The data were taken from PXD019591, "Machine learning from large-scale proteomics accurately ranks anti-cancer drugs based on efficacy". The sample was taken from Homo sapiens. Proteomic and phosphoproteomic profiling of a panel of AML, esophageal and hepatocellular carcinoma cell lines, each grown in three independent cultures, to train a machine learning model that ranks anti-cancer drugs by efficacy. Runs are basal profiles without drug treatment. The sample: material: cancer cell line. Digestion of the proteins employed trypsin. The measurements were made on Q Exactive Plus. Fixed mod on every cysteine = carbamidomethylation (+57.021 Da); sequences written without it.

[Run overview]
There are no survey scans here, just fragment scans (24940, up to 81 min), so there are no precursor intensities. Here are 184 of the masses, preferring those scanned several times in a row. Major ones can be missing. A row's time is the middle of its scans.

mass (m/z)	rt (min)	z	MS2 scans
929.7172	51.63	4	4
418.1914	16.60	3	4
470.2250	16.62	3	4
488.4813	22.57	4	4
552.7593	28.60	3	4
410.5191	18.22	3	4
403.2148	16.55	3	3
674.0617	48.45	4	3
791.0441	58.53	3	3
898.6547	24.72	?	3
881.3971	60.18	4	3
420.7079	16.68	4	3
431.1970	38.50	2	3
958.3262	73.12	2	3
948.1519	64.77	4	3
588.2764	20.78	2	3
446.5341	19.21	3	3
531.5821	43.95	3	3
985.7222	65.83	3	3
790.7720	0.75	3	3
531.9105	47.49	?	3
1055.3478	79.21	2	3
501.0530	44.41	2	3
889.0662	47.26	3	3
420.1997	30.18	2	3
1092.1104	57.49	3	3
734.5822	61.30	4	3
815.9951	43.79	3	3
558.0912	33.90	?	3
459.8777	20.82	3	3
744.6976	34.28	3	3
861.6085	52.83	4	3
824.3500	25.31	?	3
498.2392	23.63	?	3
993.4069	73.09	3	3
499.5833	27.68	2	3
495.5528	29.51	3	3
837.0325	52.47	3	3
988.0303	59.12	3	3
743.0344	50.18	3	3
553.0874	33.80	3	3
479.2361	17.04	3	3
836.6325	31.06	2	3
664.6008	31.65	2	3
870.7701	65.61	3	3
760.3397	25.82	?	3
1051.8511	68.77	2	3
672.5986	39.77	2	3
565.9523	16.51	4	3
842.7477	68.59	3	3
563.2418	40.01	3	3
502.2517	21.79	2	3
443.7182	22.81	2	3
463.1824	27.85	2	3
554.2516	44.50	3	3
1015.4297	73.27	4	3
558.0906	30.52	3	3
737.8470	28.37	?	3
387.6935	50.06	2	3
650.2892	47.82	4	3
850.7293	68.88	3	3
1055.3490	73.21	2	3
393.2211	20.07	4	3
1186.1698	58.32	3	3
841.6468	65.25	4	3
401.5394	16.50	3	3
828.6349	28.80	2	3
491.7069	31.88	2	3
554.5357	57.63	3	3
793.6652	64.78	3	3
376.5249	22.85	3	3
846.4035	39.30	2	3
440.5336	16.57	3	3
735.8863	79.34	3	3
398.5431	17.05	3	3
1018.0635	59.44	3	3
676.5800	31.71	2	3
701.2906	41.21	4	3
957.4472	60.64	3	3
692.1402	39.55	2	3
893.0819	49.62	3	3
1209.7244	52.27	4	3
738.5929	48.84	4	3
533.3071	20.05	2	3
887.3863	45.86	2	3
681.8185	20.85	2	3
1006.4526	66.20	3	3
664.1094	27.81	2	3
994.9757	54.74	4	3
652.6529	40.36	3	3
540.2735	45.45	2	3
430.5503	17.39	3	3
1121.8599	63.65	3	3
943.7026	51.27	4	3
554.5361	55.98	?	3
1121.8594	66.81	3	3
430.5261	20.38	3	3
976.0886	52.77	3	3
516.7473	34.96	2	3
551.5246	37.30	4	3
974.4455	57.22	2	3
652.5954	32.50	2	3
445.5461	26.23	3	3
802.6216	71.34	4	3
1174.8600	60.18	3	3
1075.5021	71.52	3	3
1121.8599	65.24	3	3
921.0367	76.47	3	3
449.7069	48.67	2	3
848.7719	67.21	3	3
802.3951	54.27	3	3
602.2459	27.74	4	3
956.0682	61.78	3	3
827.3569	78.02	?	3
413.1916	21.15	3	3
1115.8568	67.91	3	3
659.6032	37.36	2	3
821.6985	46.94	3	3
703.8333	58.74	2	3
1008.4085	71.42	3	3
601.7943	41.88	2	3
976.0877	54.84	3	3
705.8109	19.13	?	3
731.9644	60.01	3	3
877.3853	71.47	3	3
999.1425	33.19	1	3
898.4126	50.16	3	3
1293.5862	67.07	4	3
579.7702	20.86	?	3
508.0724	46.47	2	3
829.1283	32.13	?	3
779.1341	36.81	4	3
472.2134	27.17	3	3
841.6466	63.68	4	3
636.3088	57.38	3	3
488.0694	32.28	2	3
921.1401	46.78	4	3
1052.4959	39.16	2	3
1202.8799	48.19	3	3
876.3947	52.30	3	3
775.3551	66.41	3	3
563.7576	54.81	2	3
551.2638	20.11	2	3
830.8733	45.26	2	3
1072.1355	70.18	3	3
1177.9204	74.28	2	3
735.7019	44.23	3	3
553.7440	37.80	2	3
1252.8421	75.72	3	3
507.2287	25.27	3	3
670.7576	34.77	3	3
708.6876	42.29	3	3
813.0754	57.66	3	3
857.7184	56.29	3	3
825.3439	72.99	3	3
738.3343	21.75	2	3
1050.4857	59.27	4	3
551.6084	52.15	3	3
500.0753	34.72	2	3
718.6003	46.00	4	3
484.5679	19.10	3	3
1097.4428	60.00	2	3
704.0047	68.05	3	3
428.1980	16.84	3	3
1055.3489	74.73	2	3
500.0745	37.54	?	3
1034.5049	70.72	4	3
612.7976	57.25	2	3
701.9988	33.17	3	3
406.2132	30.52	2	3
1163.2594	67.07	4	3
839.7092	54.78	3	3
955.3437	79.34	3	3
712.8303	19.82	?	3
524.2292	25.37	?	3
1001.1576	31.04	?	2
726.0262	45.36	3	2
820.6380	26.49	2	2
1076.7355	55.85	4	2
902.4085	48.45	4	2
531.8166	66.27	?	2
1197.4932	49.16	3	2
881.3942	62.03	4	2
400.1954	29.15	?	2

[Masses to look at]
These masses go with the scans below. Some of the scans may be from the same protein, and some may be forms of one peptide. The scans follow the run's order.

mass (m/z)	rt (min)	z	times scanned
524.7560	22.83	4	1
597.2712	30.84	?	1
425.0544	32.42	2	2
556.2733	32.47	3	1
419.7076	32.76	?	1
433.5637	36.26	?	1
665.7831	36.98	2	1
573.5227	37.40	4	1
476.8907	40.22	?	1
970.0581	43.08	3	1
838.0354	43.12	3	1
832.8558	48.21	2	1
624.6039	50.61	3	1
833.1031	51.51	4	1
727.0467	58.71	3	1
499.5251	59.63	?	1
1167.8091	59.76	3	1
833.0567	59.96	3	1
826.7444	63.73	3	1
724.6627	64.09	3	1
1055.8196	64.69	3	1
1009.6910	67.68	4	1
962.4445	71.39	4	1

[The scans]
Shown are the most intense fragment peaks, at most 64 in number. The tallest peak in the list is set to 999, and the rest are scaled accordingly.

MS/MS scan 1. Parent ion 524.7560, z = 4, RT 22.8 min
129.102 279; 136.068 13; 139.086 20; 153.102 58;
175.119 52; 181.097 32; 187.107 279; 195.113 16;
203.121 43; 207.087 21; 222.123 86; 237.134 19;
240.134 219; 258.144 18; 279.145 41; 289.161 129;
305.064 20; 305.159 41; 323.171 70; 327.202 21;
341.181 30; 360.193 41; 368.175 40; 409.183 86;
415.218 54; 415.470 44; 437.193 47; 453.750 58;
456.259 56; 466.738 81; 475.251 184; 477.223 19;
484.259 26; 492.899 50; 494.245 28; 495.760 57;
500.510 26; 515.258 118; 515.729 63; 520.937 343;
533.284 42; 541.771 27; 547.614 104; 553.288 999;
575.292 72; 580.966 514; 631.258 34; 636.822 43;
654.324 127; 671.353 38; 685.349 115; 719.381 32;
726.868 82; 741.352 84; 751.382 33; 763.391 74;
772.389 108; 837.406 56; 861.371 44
ID: EKT(ph)PPRPQGQRPEPENR (firm, 99%)
Protein: E3 ubiquitin-protein ligase RNF185 (RNF185, Q96GF1)
Peak assignments:
175.119 y1+
195.113 int. PP
240.134 b2-H2O+
258.144 b2+
289.161 y2+
341.181 b3-H3PO4+
415.218 y14++++
415.470 y14++++ 13C
515.258 y4+
520.937 y13+++
541.771 y9++
553.288 y14+++
654.324 y11++
741.352 y6+
772.389 y13-NH3++

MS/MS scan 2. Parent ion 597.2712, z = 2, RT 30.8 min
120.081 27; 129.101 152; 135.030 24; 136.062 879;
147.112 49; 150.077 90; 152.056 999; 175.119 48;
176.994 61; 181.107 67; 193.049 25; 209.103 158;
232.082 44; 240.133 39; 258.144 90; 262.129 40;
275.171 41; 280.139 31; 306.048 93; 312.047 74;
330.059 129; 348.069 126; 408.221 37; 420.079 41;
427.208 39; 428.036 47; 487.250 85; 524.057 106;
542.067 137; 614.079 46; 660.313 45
ID: HAAFVT(ph)PDQK (firm, 99%)
Protein: Myb-related protein B (MYBL2, P10244)
Peak assignments:
120.081 imm F
129.101 y1-H2O+
147.112 y1+
181.107 a2+
209.103 b2+
258.144 y2-NH3+
262.129 b3-H2O+
275.171 y2+
280.139 b3+
427.208 b4+
487.250 y4+

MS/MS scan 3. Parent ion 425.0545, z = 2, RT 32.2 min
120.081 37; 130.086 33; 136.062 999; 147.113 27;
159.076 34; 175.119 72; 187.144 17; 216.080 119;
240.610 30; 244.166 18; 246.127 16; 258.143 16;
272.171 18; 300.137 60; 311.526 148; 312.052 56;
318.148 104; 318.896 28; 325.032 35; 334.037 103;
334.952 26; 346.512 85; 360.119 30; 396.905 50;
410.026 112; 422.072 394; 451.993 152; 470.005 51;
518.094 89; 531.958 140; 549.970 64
ID: not identified

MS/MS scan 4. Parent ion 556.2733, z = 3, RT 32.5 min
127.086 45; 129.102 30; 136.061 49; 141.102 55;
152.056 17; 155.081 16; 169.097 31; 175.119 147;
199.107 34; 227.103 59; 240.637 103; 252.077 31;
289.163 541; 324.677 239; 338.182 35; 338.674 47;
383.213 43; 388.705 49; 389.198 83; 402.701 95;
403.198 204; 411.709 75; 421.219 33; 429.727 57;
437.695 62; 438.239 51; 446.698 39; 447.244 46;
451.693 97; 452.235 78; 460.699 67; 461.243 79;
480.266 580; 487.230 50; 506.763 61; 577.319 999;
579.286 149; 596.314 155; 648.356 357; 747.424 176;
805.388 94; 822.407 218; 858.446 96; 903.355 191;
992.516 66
ID: QERLS(ph)PEVAPPAHR (firm, 99%)
Protein: Smad nuclear-interacting protein 1 (SNIP1, Q8TAD8)
Peak assignments:
141.102 int. AP-CO
169.097 int. AP
175.119 y1+
199.107 int. PE-CO
227.103 int. PE
240.637 y4++
289.163 y5++
383.213 y3+
411.709 b7-H3PO4++
451.693 b7-H2O++
460.699 b7++
461.243 b8-H3PO4++
480.266 y4+
577.319 y5+
596.314 b5-H3PO4+
648.356 y6+
747.424 y7+
822.407 b7-H3PO4+
903.355 b7-NH3+
992.516 b9-H3PO4+

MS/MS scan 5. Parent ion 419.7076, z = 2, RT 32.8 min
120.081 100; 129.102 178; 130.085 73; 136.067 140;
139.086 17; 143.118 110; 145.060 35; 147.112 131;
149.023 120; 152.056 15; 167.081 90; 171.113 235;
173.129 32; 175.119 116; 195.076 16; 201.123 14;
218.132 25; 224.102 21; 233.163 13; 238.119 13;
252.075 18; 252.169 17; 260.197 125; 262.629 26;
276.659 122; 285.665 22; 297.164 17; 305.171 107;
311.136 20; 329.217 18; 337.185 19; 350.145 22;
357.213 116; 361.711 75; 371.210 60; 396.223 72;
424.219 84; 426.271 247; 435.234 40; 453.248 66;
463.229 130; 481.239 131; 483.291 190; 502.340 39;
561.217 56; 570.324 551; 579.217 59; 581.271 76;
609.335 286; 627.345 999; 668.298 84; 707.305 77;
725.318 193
ID: LGSGPS(ph)IK (firm, 99%)
Protein: Securin (PTTG1, O95997) (or a close relative)
Peak assignments:
129.102 y1-H2O+
130.085 y1-NH3+
143.118 a2+
145.060 int. GS
147.112 y1+
171.113 b2+
260.197 y2+
262.629 y4++
285.665 y6-H3PO4++
329.217 y3-H3PO4+
426.271 y4-H3PO4+
481.239 b6-H3PO4+
483.291 y5-H3PO4+
570.324 y6-H3PO4+
579.217 b6+
581.271 y5+
627.345 y7-H3PO4+
668.298 y6+
707.305 y7-H2O+
725.318 y7+

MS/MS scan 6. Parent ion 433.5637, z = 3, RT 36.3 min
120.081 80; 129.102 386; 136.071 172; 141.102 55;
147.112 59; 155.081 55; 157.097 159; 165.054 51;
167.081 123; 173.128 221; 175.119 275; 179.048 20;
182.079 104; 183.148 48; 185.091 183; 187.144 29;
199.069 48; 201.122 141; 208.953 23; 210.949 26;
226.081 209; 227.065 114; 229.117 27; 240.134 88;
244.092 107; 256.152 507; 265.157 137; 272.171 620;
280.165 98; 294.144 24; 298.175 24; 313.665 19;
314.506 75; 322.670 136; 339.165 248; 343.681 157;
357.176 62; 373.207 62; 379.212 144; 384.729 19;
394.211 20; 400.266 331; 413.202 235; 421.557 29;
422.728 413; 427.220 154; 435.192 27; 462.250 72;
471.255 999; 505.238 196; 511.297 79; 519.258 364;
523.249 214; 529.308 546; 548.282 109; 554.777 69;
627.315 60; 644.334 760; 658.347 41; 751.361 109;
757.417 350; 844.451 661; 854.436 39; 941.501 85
ID: QDLPSLDEKPR via the M+1 peak (good, 90%)
Protein: Heat shock protein 105 kDa (HSPH1, Q92598)
Peak assignments:
157.097 int. PS-CO
167.081 int. PS-H2O
173.128 int. SL-CO
175.119 y1+
185.091 int. PS
201.122 int. SL
226.081 b2-H2O+
227.065 b2-NH3+
229.117 int. DL
244.092 b2+
256.152 y4-H2O++
265.157 y4++
272.171 y2+
280.165 int. LPS-H2O
298.175 int. LPS
313.665 y5-H2O++
314.506 y8+++
322.670 y5++
339.165 b3-H2O+
357.176 b3+
379.212 y6++
400.266 y3+
413.202 int. DLPS
422.728 y7++
427.220 precursor-H2O+++
462.250 y8-H2O++
471.255 y8++
511.297 y4-H2O+
523.249 b5-H2O+
529.308 y4+
644.334 y5+
751.361 b7-H2O+
757.417 y6+
844.451 y7+
941.501 y8+

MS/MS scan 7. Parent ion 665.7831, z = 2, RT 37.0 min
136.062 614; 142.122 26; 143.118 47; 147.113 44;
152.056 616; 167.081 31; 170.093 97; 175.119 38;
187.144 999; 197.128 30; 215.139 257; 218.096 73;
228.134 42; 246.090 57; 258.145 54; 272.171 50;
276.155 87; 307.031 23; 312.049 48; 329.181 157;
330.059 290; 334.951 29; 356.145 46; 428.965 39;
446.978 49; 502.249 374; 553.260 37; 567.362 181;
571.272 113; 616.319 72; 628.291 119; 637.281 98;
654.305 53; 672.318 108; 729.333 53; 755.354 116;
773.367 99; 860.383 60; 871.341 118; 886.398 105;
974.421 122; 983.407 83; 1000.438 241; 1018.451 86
ID: TLNMTTS(ph)PEEK (good, 95%)
Protein: GMP synthase [glutamine-hydrolyzing] (GMPS, P49915)
Peak assignments:
147.113 y1+
187.144 a2+
197.128 b2-H2O+
215.139 b2+
218.096 int. NM-CO
228.134 int. LN
246.090 int. NM
258.145 y2-H2O+
276.155 y2+
329.181 b3+
356.145 int. PEE
502.249 y4+
571.272 y5-H3PO4+
672.318 y6-H3PO4+
773.367 y7-H3PO4+
871.341 y7+
1018.451 y9-H3PO4+

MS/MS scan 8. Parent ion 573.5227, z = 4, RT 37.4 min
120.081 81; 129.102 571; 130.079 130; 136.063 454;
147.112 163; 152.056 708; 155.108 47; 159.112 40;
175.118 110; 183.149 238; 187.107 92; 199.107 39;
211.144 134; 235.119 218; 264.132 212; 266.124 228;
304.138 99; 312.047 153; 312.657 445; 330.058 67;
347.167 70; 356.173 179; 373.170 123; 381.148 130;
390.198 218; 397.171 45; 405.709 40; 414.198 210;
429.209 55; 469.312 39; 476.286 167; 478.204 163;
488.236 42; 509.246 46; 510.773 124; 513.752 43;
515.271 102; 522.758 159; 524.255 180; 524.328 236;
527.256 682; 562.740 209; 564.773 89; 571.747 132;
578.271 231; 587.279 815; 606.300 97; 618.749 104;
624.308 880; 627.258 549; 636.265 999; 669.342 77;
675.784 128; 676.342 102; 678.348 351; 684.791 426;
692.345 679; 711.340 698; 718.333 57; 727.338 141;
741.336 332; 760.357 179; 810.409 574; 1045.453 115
ID: KSES(ph)PFRETEPLVSPHQDK (fair, 75%); else KS(ph)ESPFRETEPLVSPHQDK (speculative, 20%)
Too few site-determining ions to place the modification firmly.
Protein: Histone-lysine N-methyltransferase SETD2 (SETD2, Q9BYW2)
Peak assignments, assuming the first:
120.081 imm F
129.102 y1-H2O+
147.112 y1+
159.112 int. VS-CO
183.149 int. PL-CO
187.107 int. VS
199.107 b2-NH3+
211.144 int. PL
235.119 int. PH
264.132 y4++
266.124 int. HQ
312.657 y5++
347.167 y6-H2O++
356.173 y6++
373.170 y3-NH3+
381.148 int. HQD
390.198 y3+
405.709 y7++
414.198 b4-H3PO4+
478.204 int. PHQD
509.246 y4-H2O+
510.773 y9++
522.758 b9-H3PO4++
527.256 y4+
562.740 b9-H2O++
571.747 b9++
587.279 b10-H3PO4++
606.300 y5-H2O+
624.308 y5+
627.258 b10-H2O++
636.265 b10++
675.784 b11-H2O++
684.791 b11++
692.345 b12-H3PO4++
711.340 y6+
741.336 b12++
760.357 int. PFRETE
810.409 y7+

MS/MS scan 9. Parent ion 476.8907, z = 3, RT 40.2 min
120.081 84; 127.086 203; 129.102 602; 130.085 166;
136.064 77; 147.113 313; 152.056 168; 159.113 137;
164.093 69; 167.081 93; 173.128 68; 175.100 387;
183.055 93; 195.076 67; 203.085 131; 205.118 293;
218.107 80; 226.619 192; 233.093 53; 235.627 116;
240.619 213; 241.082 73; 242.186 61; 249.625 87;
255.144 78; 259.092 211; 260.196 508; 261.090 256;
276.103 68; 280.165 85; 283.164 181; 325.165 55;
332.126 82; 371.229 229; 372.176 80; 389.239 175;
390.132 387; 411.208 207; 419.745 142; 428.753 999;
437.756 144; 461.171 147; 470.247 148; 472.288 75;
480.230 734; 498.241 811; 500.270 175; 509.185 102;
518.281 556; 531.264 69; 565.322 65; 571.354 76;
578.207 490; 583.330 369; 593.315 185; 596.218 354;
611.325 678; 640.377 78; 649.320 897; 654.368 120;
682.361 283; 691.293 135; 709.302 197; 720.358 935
ID: S(ph)RQGSLAMEELK (firm, 99%)
Protein: Leukosialin (SPN, P16150)
Peak assignments:
129.102 y1-H2O+
130.085 y1-NH3+
147.113 y1+
203.085 int. AM
233.093 int. ME-CO
241.082 int. EE-H2O
242.186 y2-H2O+
249.625 b5-H3PO4++
259.092 int. EE
260.196 y2+
261.090 int. ME
325.165 y5++
332.126 int. AME
371.229 y3-H2O+
372.176 int. EEL
389.239 y3+
390.132 int. MEE
411.208 b4-H3PO4+
461.171 int. AMEE
498.241 b5-H3PO4+
500.270 y4-H2O+
509.185 b4+
518.281 y4+
578.207 b5-H2O+
596.218 b5+
611.325 b6-H3PO4+
649.320 y5+
682.361 b7-H3PO4+
691.293 b6-H2O+
709.302 b6+
720.358 y6+

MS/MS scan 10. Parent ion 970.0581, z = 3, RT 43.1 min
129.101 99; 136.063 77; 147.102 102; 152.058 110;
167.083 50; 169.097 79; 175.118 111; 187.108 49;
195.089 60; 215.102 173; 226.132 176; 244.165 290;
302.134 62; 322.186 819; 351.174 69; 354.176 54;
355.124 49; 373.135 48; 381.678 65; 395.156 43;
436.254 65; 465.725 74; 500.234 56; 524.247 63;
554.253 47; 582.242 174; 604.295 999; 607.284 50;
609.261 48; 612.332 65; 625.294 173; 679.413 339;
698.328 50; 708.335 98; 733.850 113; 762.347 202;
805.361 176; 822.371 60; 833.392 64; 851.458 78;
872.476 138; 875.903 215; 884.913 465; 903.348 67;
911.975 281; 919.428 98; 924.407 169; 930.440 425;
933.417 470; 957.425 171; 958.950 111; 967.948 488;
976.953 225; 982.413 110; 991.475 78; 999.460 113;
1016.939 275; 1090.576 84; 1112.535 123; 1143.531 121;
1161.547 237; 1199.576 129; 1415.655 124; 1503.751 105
ID: VDSSTNSSPS(ph)PQQSESLS(ph)PAHTSDFR (tentative, 40%); else VDSSTNSS(ph)PSPQQSESLS(ph)PAHTSDFR (speculative, 35%); else VDSSTNS(ph)SPSPQQSESLS(ph)PAHTSDFR (speculative, 10%); else VDSS(ph)TNSSPSPQQSESLS(ph)PAHTSDFR (speculative, 5%)
Too few site-determining ions to place the modification firmly.
Protein: B-cell CLL/lymphoma 7 protein family member B (BCL7B, Q9BQE9)
Peak assignments, assuming the first:
175.118 y1+
187.108 a2+
215.102 b2+
302.134 b3+
322.186 y2+
354.176 int. PQQ
381.678 y6++
465.725 y8++
500.234 y9-H3PO4++
524.247 y4+
607.284 y5-H2O+
609.261 int. PAHTSD
625.294 y5+
708.335 y13-H3PO4++
762.347 y6+
833.392 y7+
884.913 y16-H3PO4++
930.440 y8+
999.460 y9-H3PO4+
1016.939 y18-H3PO4++
1112.535 y10-H3PO4+
1199.576 y11-H3PO4+
1415.655 y13-H3PO4+

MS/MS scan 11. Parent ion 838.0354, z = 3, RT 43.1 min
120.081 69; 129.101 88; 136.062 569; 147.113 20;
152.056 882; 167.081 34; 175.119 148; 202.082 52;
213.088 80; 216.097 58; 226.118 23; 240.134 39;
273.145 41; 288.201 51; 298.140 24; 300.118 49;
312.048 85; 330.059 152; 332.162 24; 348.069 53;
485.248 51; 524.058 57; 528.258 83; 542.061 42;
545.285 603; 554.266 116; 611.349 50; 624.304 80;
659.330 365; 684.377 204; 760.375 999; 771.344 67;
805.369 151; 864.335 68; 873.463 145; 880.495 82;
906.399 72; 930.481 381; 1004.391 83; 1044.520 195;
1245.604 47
ID: FTVHS(ph)PDASSGTNSNGITNPCIR (good, 95%)
Protein: Protein aurora borealis (BORA, Q6PGQ7)
Peak assignments:
120.081 imm F
175.119 y1+
202.082 int. NS
213.088 int. PD
216.097 int. TN
273.145 y4++
288.201 y2+
485.248 b4+
528.258 y4-NH3+
545.285 y4+
554.266 b5-H3PO4+
659.330 y5+
760.375 y6+
771.344 b16-H3PO4++
805.369 precursor-H3PO4+++
864.335 b7+
873.463 y7+
930.481 y8+
1004.391 b9-H2O+
1044.520 y9+
1245.604 y11+

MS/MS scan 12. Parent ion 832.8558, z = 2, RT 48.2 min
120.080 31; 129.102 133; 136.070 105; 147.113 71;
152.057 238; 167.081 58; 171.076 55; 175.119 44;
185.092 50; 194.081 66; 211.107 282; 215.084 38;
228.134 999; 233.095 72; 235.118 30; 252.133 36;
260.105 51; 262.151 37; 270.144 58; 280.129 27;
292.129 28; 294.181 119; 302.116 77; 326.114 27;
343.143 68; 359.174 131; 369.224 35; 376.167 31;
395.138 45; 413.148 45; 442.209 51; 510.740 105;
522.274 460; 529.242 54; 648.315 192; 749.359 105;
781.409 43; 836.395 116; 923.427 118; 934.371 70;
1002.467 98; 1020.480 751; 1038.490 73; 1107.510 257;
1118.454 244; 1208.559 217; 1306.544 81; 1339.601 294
ID: VQMTSPSSTGS(ph)PMFK (good, 95%)
Protein: Nuclear pore complex protein Nup153 (NUP153, P49790)
Peak assignments:
120.080 imm F
129.102 y1-H2O+
147.113 y1+
167.081 int. SP-H2O
185.092 int. SP
211.107 b2-NH3+
215.084 int. MT-H2O
228.134 b2+
233.095 int. MT
260.105 int. QM
294.181 y2+
359.174 b3+
376.167 int. PMF
442.209 b4-H2O+
510.740 y10-H3PO4++
522.274 y4+
529.242 b5-H2O+
648.315 y6-H3PO4+
749.359 y7-H3PO4+
836.395 y8-H3PO4+
923.427 y9-H3PO4+
934.371 y8+
1020.480 y10-H3PO4+
1107.510 y11-H3PO4+
1118.454 y10+
1208.559 y12-H3PO4+
1306.544 y12+
1339.601 y13-H3PO4+

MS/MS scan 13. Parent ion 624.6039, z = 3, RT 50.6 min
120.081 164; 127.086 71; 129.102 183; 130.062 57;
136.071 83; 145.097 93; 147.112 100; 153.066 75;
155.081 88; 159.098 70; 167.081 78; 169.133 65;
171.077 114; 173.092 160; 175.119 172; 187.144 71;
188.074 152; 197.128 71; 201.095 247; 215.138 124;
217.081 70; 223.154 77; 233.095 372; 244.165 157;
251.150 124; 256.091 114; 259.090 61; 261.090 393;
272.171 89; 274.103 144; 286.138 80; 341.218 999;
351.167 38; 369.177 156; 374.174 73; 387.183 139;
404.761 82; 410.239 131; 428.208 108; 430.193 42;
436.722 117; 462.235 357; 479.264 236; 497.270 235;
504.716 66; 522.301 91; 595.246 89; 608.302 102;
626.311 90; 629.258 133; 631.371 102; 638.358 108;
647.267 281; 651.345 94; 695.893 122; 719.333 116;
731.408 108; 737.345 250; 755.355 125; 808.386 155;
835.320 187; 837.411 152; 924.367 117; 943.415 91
ID: MEIGDTLSTAEESS(ph)PPK (good, 90%); else MEIGDTLSTAEES(ph)SPPK (speculative, 5%)
Too few site-determining ions to place the modification firmly.
Protein: Histone-lysine N-methyltransferase SETD2 (SETD2, Q9BYW2)
Peak assignments, assuming the first:
129.102 y1-H2O+
147.112 y1+
233.095 a2+
244.165 y2+
256.091 int. GDT-H2O
261.090 b2+
274.103 int. GDT
286.138 int. IGD
341.218 y3+
374.174 b3+
410.239 y4-H3PO4+
497.270 y5-H3PO4+
595.246 y5+
626.311 y6-H3PO4+
629.258 b6-H2O+
647.267 b6+
755.355 y7-H3PO4+
835.320 y7-H2O+
924.367 y8+

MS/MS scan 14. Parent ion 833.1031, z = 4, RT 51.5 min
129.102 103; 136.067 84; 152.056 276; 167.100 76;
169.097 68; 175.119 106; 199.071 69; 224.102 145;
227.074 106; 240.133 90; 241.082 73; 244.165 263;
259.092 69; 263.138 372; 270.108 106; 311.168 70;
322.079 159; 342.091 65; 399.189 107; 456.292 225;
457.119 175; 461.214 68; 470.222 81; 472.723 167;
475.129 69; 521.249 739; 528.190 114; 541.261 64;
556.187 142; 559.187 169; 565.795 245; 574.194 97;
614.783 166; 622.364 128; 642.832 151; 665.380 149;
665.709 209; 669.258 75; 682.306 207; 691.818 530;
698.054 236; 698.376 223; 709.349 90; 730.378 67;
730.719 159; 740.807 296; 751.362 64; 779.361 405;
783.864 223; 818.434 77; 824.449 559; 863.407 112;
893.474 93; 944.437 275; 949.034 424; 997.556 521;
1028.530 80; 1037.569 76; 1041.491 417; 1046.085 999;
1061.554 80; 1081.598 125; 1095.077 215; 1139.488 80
ID: EDDDVIVNKPHVS(ph)DEEEEEPPFYHHPF (tentative, 60%)
Protein: Protein SON (SON, P18583), if the peptide is right
Peak assignments:
263.138 y2+
342.091 b3-H2O+
457.119 b4-H2O+
472.723 y7++
475.129 b4+
521.249 y8++
556.187 b5-H2O+
574.194 b5+
682.306 int. PFYHH
779.361 int. PPFYHH
944.437 y7+
1041.491 y8+

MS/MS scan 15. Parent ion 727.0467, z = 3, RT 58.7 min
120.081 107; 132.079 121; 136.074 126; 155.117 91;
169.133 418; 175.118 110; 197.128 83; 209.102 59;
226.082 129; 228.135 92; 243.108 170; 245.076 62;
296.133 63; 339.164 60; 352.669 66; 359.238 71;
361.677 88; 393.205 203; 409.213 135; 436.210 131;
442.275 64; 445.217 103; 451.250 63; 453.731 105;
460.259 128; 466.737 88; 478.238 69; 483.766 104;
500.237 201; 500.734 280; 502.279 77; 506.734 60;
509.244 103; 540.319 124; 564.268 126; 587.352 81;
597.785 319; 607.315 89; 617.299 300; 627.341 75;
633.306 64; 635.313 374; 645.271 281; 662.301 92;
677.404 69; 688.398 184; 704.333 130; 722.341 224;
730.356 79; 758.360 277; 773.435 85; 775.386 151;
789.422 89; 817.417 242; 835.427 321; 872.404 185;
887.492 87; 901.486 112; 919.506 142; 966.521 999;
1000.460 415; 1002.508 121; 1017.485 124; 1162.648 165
ID: no confident match

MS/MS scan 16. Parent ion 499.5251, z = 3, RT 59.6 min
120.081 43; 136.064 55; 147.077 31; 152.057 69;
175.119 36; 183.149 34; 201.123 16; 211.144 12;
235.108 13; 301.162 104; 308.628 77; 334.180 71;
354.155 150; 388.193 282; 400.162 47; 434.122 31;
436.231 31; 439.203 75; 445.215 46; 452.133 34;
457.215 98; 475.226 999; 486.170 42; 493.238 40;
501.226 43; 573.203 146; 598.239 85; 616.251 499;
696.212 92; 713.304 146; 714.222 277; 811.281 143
ID: S(ph)FHFDPLSSGS(ph)R (good, 90%); else S(ph)FHFDPLSS(ph)GSR (speculative, 5%)
Too few site-determining ions to place the modification firmly.
Protein: Palmitoyltransferase ZDHHC5 (ZDHHC5, Q9C0B5)
Peak assignments, assuming the first:
120.081 imm F
175.119 y1+
183.149 int. PL-CO
201.123 int. LS
211.144 int. PL
301.162 y3-H3PO4+
308.628 b5-H3PO4++
354.155 b3-H3PO4+
388.193 y4-H3PO4+
400.162 int. HFD
434.122 b3-H2O+
452.133 b3+
457.215 b8-H3PO4++
475.226 y5-H3PO4+
486.170 y4+
501.226 b4-H3PO4+
573.203 y5+
616.251 b5-H3PO4+
696.212 b5-H2O+
713.304 b6-H3PO4+
714.222 b5+
811.281 b6+

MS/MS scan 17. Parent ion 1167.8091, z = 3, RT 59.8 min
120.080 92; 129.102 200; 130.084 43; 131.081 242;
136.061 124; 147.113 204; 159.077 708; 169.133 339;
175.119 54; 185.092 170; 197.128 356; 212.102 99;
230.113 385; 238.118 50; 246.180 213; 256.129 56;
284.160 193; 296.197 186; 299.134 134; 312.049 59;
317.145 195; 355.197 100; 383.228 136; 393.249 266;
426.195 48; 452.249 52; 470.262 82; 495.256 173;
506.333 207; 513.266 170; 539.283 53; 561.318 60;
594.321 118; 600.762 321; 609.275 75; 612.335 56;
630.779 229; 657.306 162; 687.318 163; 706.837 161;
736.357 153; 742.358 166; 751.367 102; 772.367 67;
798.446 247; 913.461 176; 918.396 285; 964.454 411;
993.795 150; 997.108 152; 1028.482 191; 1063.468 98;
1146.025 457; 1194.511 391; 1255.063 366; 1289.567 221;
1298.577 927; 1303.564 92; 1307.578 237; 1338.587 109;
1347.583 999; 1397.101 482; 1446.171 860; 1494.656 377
ID: SAASPVVSS(ph)MPERASESS(ph)S(ph)EEKDDYEIFVK (speculative, 5%); else SAASPVVSS(ph)MPERAS(ph)ESSS(ph)EEKDDYEIFVK (speculative, 5%); else SAASPVVSS(ph)MPERASES(ph)SS(ph)EEKDDYEIFVK (speculative, 5%); else SAASPVVS(ph)S(ph)MPERASESSS(ph)EEKDDYEIFVK (speculative, 5%)
Too few site-determining ions to place the modification firmly.
Protein: Protein SON (SON, P18583), if the peptide is right
Peak assignments, assuming the first:
120.080 imm F
129.102 y1-H2O+
130.084 y1-NH3+
131.081 a2+
147.113 y1+
159.077 b2+
197.128 y3++
212.102 b3-H2O+
230.113 b3+
238.118 int. ASP-H2O
246.180 y2+
256.129 int. ASP
284.160 int. SPV
296.197 int. PVV
299.134 b4-H2O+
317.145 b4+
355.197 int. ASPV
383.228 int. SPVV
393.249 y3+
495.256 b6-H2O+
506.333 y4+
513.266 b6+
594.321 b7-H2O+
612.335 b7+
798.446 y6+
913.461 y7+
1028.482 y8+

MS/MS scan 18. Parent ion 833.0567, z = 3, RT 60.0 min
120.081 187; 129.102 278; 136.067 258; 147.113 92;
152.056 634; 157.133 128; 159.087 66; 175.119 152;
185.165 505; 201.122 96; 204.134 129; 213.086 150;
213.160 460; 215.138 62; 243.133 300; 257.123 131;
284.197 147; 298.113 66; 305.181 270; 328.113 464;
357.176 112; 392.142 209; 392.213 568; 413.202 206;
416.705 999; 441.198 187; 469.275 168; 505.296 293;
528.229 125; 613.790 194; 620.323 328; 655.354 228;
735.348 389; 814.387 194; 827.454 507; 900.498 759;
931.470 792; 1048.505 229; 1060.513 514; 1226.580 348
ID: VLAGQWTGS(ph)TENLEVPDDISTGK (tentative, 50%); else VLAGQWTGST(ph)ENLEVPDDISTGK (speculative, 30%); else VLAGQWT(ph)GSTENLEVPDDISTGK (speculative, 15%)
Too few site-determining ions to place the modification firmly.
Protein: Girdin (CCDC88A, Q3V6T2)
Peak assignments, assuming the first:
129.102 y1-H2O+
147.113 y1+
185.165 a2+
201.122 int. IS
204.134 y2+
213.086 int. PD
213.160 b2+
215.138 int. LE-CO
243.133 int. LE
257.123 int. AGQ
284.197 b3+
305.181 y3+
328.113 int. PDD
357.176 int. ENL
392.213 y4+
416.705 y8++
441.198 int. EVPD
469.275 b5+
505.296 y5+
528.229 int. PDDIS
620.323 y6+
655.354 b6+
735.348 y7+
814.387 y8-H2O+
931.470 y9+
1060.513 y10+
1226.580 b12-H3PO4+

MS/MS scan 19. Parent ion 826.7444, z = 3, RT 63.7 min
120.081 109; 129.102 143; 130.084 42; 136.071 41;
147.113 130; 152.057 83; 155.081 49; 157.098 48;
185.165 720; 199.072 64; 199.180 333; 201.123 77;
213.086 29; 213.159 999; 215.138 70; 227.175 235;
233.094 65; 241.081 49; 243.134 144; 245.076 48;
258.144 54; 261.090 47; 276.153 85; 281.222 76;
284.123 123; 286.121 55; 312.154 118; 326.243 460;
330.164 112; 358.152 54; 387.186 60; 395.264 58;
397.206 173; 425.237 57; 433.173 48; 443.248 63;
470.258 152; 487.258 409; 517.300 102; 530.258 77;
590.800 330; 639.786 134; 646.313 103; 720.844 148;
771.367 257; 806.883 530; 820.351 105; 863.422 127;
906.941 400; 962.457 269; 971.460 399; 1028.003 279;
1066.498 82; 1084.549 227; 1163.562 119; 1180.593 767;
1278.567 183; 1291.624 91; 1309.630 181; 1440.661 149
ID: VLLIESLATMEPDS(ph)RPELQEK (firm, 99%)
Protein: Proteasome adapter and scaffold protein ECM29 (ECPAS, Q5VYK3)
Peak assignments:
129.102 y1-H2O+
130.084 y1-NH3+
147.113 y1+
185.165 a2+
199.180 int. LL-CO
201.123 int. SL
213.086 int. PD
213.159 b2+
215.138 int. IE-CO
227.175 int. LL
233.094 int. TM
243.134 int. IE
258.144 y2-H2O+
261.090 int. ME
276.153 y2+
312.154 int. IES-H2O
326.243 b3+
330.164 int. IES
387.186 y3-NH3+
433.173 int. ATME
443.248 int. LIES
517.300 y4+
590.800 y10-H3PO4++
639.786 y10++
720.844 y12-H3PO4++
771.367 y13-H3PO4++
806.883 y14-H3PO4++
820.351 y13++
863.422 y15-H3PO4++
906.941 y16-H3PO4++
971.460 y17-H3PO4++
1028.003 y18-H3PO4++
1066.498 y8+
1084.549 y19-H3PO4++
1180.593 y10-H3PO4+
1278.567 y10+
1309.630 y11-H3PO4+
1440.661 y12-H3PO4+

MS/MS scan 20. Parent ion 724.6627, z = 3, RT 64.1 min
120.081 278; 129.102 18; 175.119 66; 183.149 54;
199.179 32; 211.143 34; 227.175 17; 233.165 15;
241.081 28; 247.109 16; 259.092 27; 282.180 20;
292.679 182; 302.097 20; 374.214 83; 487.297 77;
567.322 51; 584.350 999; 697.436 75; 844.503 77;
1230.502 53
ID: LLS(ph)SESEDEEEFIPLAQR (speculative, 30%); else LLSS(ph)ESEDEEEFIPLAQR (speculative, 30%); else LLSSES(ph)EDEEEFIPLAQR (speculative, 30%)
Too few site-determining ions to place the modification firmly.
Protein: Structure-specific endonuclease subunit EME1 (EME1, Q96AY2)
Peak assignments, assuming the first:
120.081 imm F
175.119 y1+
183.149 int. IP-CO
199.179 a2+
211.143 int. IP
227.175 b2+
241.081 int. EE-H2O
259.092 int. EE
282.180 int. PLA
292.679 y5++
374.214 y3+
487.297 y4+
567.322 y5-NH3+
584.350 y5+
697.436 y6+
844.503 y7+
1230.502 b11-H3PO4+

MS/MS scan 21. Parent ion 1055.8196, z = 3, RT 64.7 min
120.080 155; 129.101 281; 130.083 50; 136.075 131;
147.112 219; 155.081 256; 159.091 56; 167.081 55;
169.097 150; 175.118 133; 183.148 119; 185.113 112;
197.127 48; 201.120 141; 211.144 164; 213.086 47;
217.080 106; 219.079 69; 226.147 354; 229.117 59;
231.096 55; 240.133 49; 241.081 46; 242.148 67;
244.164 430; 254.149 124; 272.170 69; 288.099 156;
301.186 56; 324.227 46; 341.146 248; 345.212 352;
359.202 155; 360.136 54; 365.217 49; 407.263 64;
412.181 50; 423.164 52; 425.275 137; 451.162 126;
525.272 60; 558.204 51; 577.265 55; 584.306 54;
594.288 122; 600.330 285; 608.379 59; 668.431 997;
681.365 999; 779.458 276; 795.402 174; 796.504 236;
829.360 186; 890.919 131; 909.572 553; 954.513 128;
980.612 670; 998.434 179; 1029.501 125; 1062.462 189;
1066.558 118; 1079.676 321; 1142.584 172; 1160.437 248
ID: SMS(ph)YSS(ph)QKAQPGVSETEEVALQPLLTPK (speculative, 35%); else SMS(ph)YS(ph)SQKAQPGVSETEEVALQPLLTPK (speculative, 25%); else SMSYS(ph)S(ph)QKAQPGVSETEEVALQPLLTPK (speculative, 10%)
Too few site-determining ions to place the modification firmly.
Protein: Palmitoyltransferase ZDHHC5 (ZDHHC5, Q9C0B5), if the peptide is right
Peak assignments, assuming the first:
129.101 y1-H2O+
136.075 imm Y
147.112 y1+
155.081 int. PG
183.148 int. PL-CO
211.144 int. PL
213.086 int. ET-H2O
217.080 int. SE
219.079 b2+
229.117 int. EV
231.096 int. ET
242.148 int. LQ
244.164 y2+
254.149 int. PGV
288.099 b3-H3PO4+
324.227 int. PLL
345.212 y3+
360.136 int. ETE
425.275 int. PLLT
451.162 b4-H3PO4+
668.431 y6+
779.458 y7-NH3+
909.572 y8+
954.513 y18++
980.612 y9+
1079.676 y10+
1160.437 b10-H3PO4+

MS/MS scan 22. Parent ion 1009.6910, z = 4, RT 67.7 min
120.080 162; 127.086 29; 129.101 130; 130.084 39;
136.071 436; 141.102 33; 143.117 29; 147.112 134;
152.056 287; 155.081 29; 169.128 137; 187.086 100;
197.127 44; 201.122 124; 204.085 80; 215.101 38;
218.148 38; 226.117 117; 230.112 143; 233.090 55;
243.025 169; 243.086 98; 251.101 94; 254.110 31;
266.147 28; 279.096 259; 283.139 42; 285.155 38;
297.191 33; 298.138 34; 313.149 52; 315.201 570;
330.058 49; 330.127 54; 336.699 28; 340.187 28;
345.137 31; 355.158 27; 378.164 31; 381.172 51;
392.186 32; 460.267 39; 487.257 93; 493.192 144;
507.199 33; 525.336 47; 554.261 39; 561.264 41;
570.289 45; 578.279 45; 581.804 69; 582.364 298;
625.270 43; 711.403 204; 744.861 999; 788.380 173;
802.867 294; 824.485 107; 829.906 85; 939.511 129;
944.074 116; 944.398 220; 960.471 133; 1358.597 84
ID: YDVDLSLTTQDTEHDMVISTS(ph)PSGGS(ph)EADIEGPLPAK (speculative, 10%); else YDVDLS(ph)LTTQDTEHDMVISTS(ph)PSGGSEADIEGPLPAK (speculative, 10%); else YDVDLS(ph)LTTQDTEHDMVISTSPSGGS(ph)EADIEGPLPAK (speculative, 10%); else YDVDLSLTTQDTEHDMVISTS(ph)PS(ph)GGSEADIEGPLPAK (speculative, 5%)
Too few site-determining ions to place the modification firmly.
Protein: Protein SON (SON, P18583), if the peptide is right
Peak assignments, assuming the first:
129.101 y1-H2O+
130.084 y1-NH3+
147.112 y1+
201.122 y2-NH3+
218.148 y2+
251.101 a2+
279.096 b2+
297.191 y3-H2O+
315.201 y3+
330.127 int. DVD
345.137 int. TQD
378.164 b3+
493.192 b4+
525.336 y5+
570.289 y11++
582.364 y6+
711.403 y7+
788.380 b7-H2O+
802.867 y16++
824.485 y8+
939.511 y9+

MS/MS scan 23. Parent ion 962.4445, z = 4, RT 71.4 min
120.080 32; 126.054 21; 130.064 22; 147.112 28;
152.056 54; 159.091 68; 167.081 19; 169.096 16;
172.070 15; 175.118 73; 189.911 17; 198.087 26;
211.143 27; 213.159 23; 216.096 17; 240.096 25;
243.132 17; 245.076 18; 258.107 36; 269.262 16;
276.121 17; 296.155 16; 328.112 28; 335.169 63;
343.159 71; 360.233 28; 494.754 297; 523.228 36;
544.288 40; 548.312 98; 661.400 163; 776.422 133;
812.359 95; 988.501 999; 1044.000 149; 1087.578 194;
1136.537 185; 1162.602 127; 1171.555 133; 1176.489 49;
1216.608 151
ID: SSTMNDLVQSMVLAGQWTGS(ph)TENLEVPDDISTGKR (speculative, 35%); else SSTMNDLVQSMVLAGQWT(ph)GSTENLEVPDDISTGKR (speculative, 30%); else SSTMNDLVQSMVLAGQWTGST(ph)ENLEVPDDISTGKR (speculative, 20%)
Too few site-determining ions to place the modification firmly.
Protein: a variant or close relative of Girdin (CCDC88A, Q3V6T2)
Peak assignments, assuming the first:
159.091 imm W
175.118 y1+
198.087 int. QS-H2O
213.159 int. LV
216.096 int. QS
243.132 int. LE
258.107 b3-H2O+
276.121 b3+
328.112 int. PDD
343.159 int. NDL
360.233 y3+
494.754 y9++
544.288 y10++
548.312 y5+
661.400 y6+
776.422 y7+
988.501 y9+
1044.000 y19-H3PO4++
1087.578 y10+
1136.537 y21-H3PO4++
1176.489 b11-H2O+
1216.608 y11+

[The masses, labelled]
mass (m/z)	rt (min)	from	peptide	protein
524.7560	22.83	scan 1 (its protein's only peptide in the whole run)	EKT(ph)PPRPQGQRPEPENR	RNF185 (rests on one peptide)
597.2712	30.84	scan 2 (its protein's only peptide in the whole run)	HAAFVT(ph)PDQK	MYBL2 (rests on one peptide)
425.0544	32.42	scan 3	unlabelled	-
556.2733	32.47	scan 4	QERLS(ph)PEVAPPAHR	SNIP1
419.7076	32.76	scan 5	LGSGPS(ph)IK	PTTG1 (or a close relative)
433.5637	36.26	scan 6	QDLPSLDEKPR via the M+1 peak	HSPH1
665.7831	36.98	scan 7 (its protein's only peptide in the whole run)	TLNMTTS(ph)PEEK	GMPS (rests on one peptide)
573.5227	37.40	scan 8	KSES(ph)PFRETEPLVSPHQDK (site uncertain)	SETD2
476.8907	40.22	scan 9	S(ph)RQGSLAMEELK	SPN
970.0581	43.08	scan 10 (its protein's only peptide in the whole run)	VDSSTNSSPS(ph)PQQSESLS(ph)PAHTSDFR (site uncertain)	BCL7B (rests on one peptide)
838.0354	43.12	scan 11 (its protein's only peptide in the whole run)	FTVHS(ph)PDASSGTNSNGITNPCIR	BORA (rests on one peptide)
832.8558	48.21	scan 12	VQMTSPSSTGS(ph)PMFK	NUP153
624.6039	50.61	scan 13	MEIGDTLSTAEESS(ph)PPK (site uncertain)	SETD2
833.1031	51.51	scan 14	EDDDVIVNKPHVS(ph)DEEEEEPPFYHHPF (uncertain)	SON, if the peptide is right
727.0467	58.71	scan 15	unlabelled	-
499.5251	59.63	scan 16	S(ph)FHFDPLSSGS(ph)R (site uncertain)	ZDHHC5
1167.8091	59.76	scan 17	SAASPVVSS(ph)MPERASESS(ph)S(ph)EEKDDYEIFVK (only a guess)	SON, if the peptide is right
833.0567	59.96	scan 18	VLAGQWTGS(ph)TENLEVPDDISTGK (site uncertain)	CCDC88A
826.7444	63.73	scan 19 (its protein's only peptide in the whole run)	VLLIESLATMEPDS(ph)RPELQEK	ECPAS (rests on one peptide)
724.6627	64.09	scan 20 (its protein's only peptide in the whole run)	LLS(ph)SESEDEEEFIPLAQR (site uncertain)	EME1 (rests on one peptide)
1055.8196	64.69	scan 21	SMS(ph)YSS(ph)QKAQPGVSETEEVALQPLLTPK (only a guess)	ZDHHC5, if the peptide is right
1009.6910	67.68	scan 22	YDVDLSLTTQDTEHDMVISTS(ph)PSGGS(ph)EADIEGPLPAK (only a guess)	SON, if the peptide is right
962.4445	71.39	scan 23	SSTMNDLVQSMVLAGQWTGS(ph)TENLEVPDDISTGKR (site uncertain)	a variant or close relative of CCDC88A

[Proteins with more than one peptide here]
- Scans 8 and 13: 2 peptides of Histone-lysine N-methyltransferase SETD2 (SETD2, Q9BYW2). These scans cover residues 118-134 and 741-759 of its 2564 residues.
- Scans 18 and 23: 2 peptides of Girdin (CCDC88A, Q3V6T2) or of its close relatives.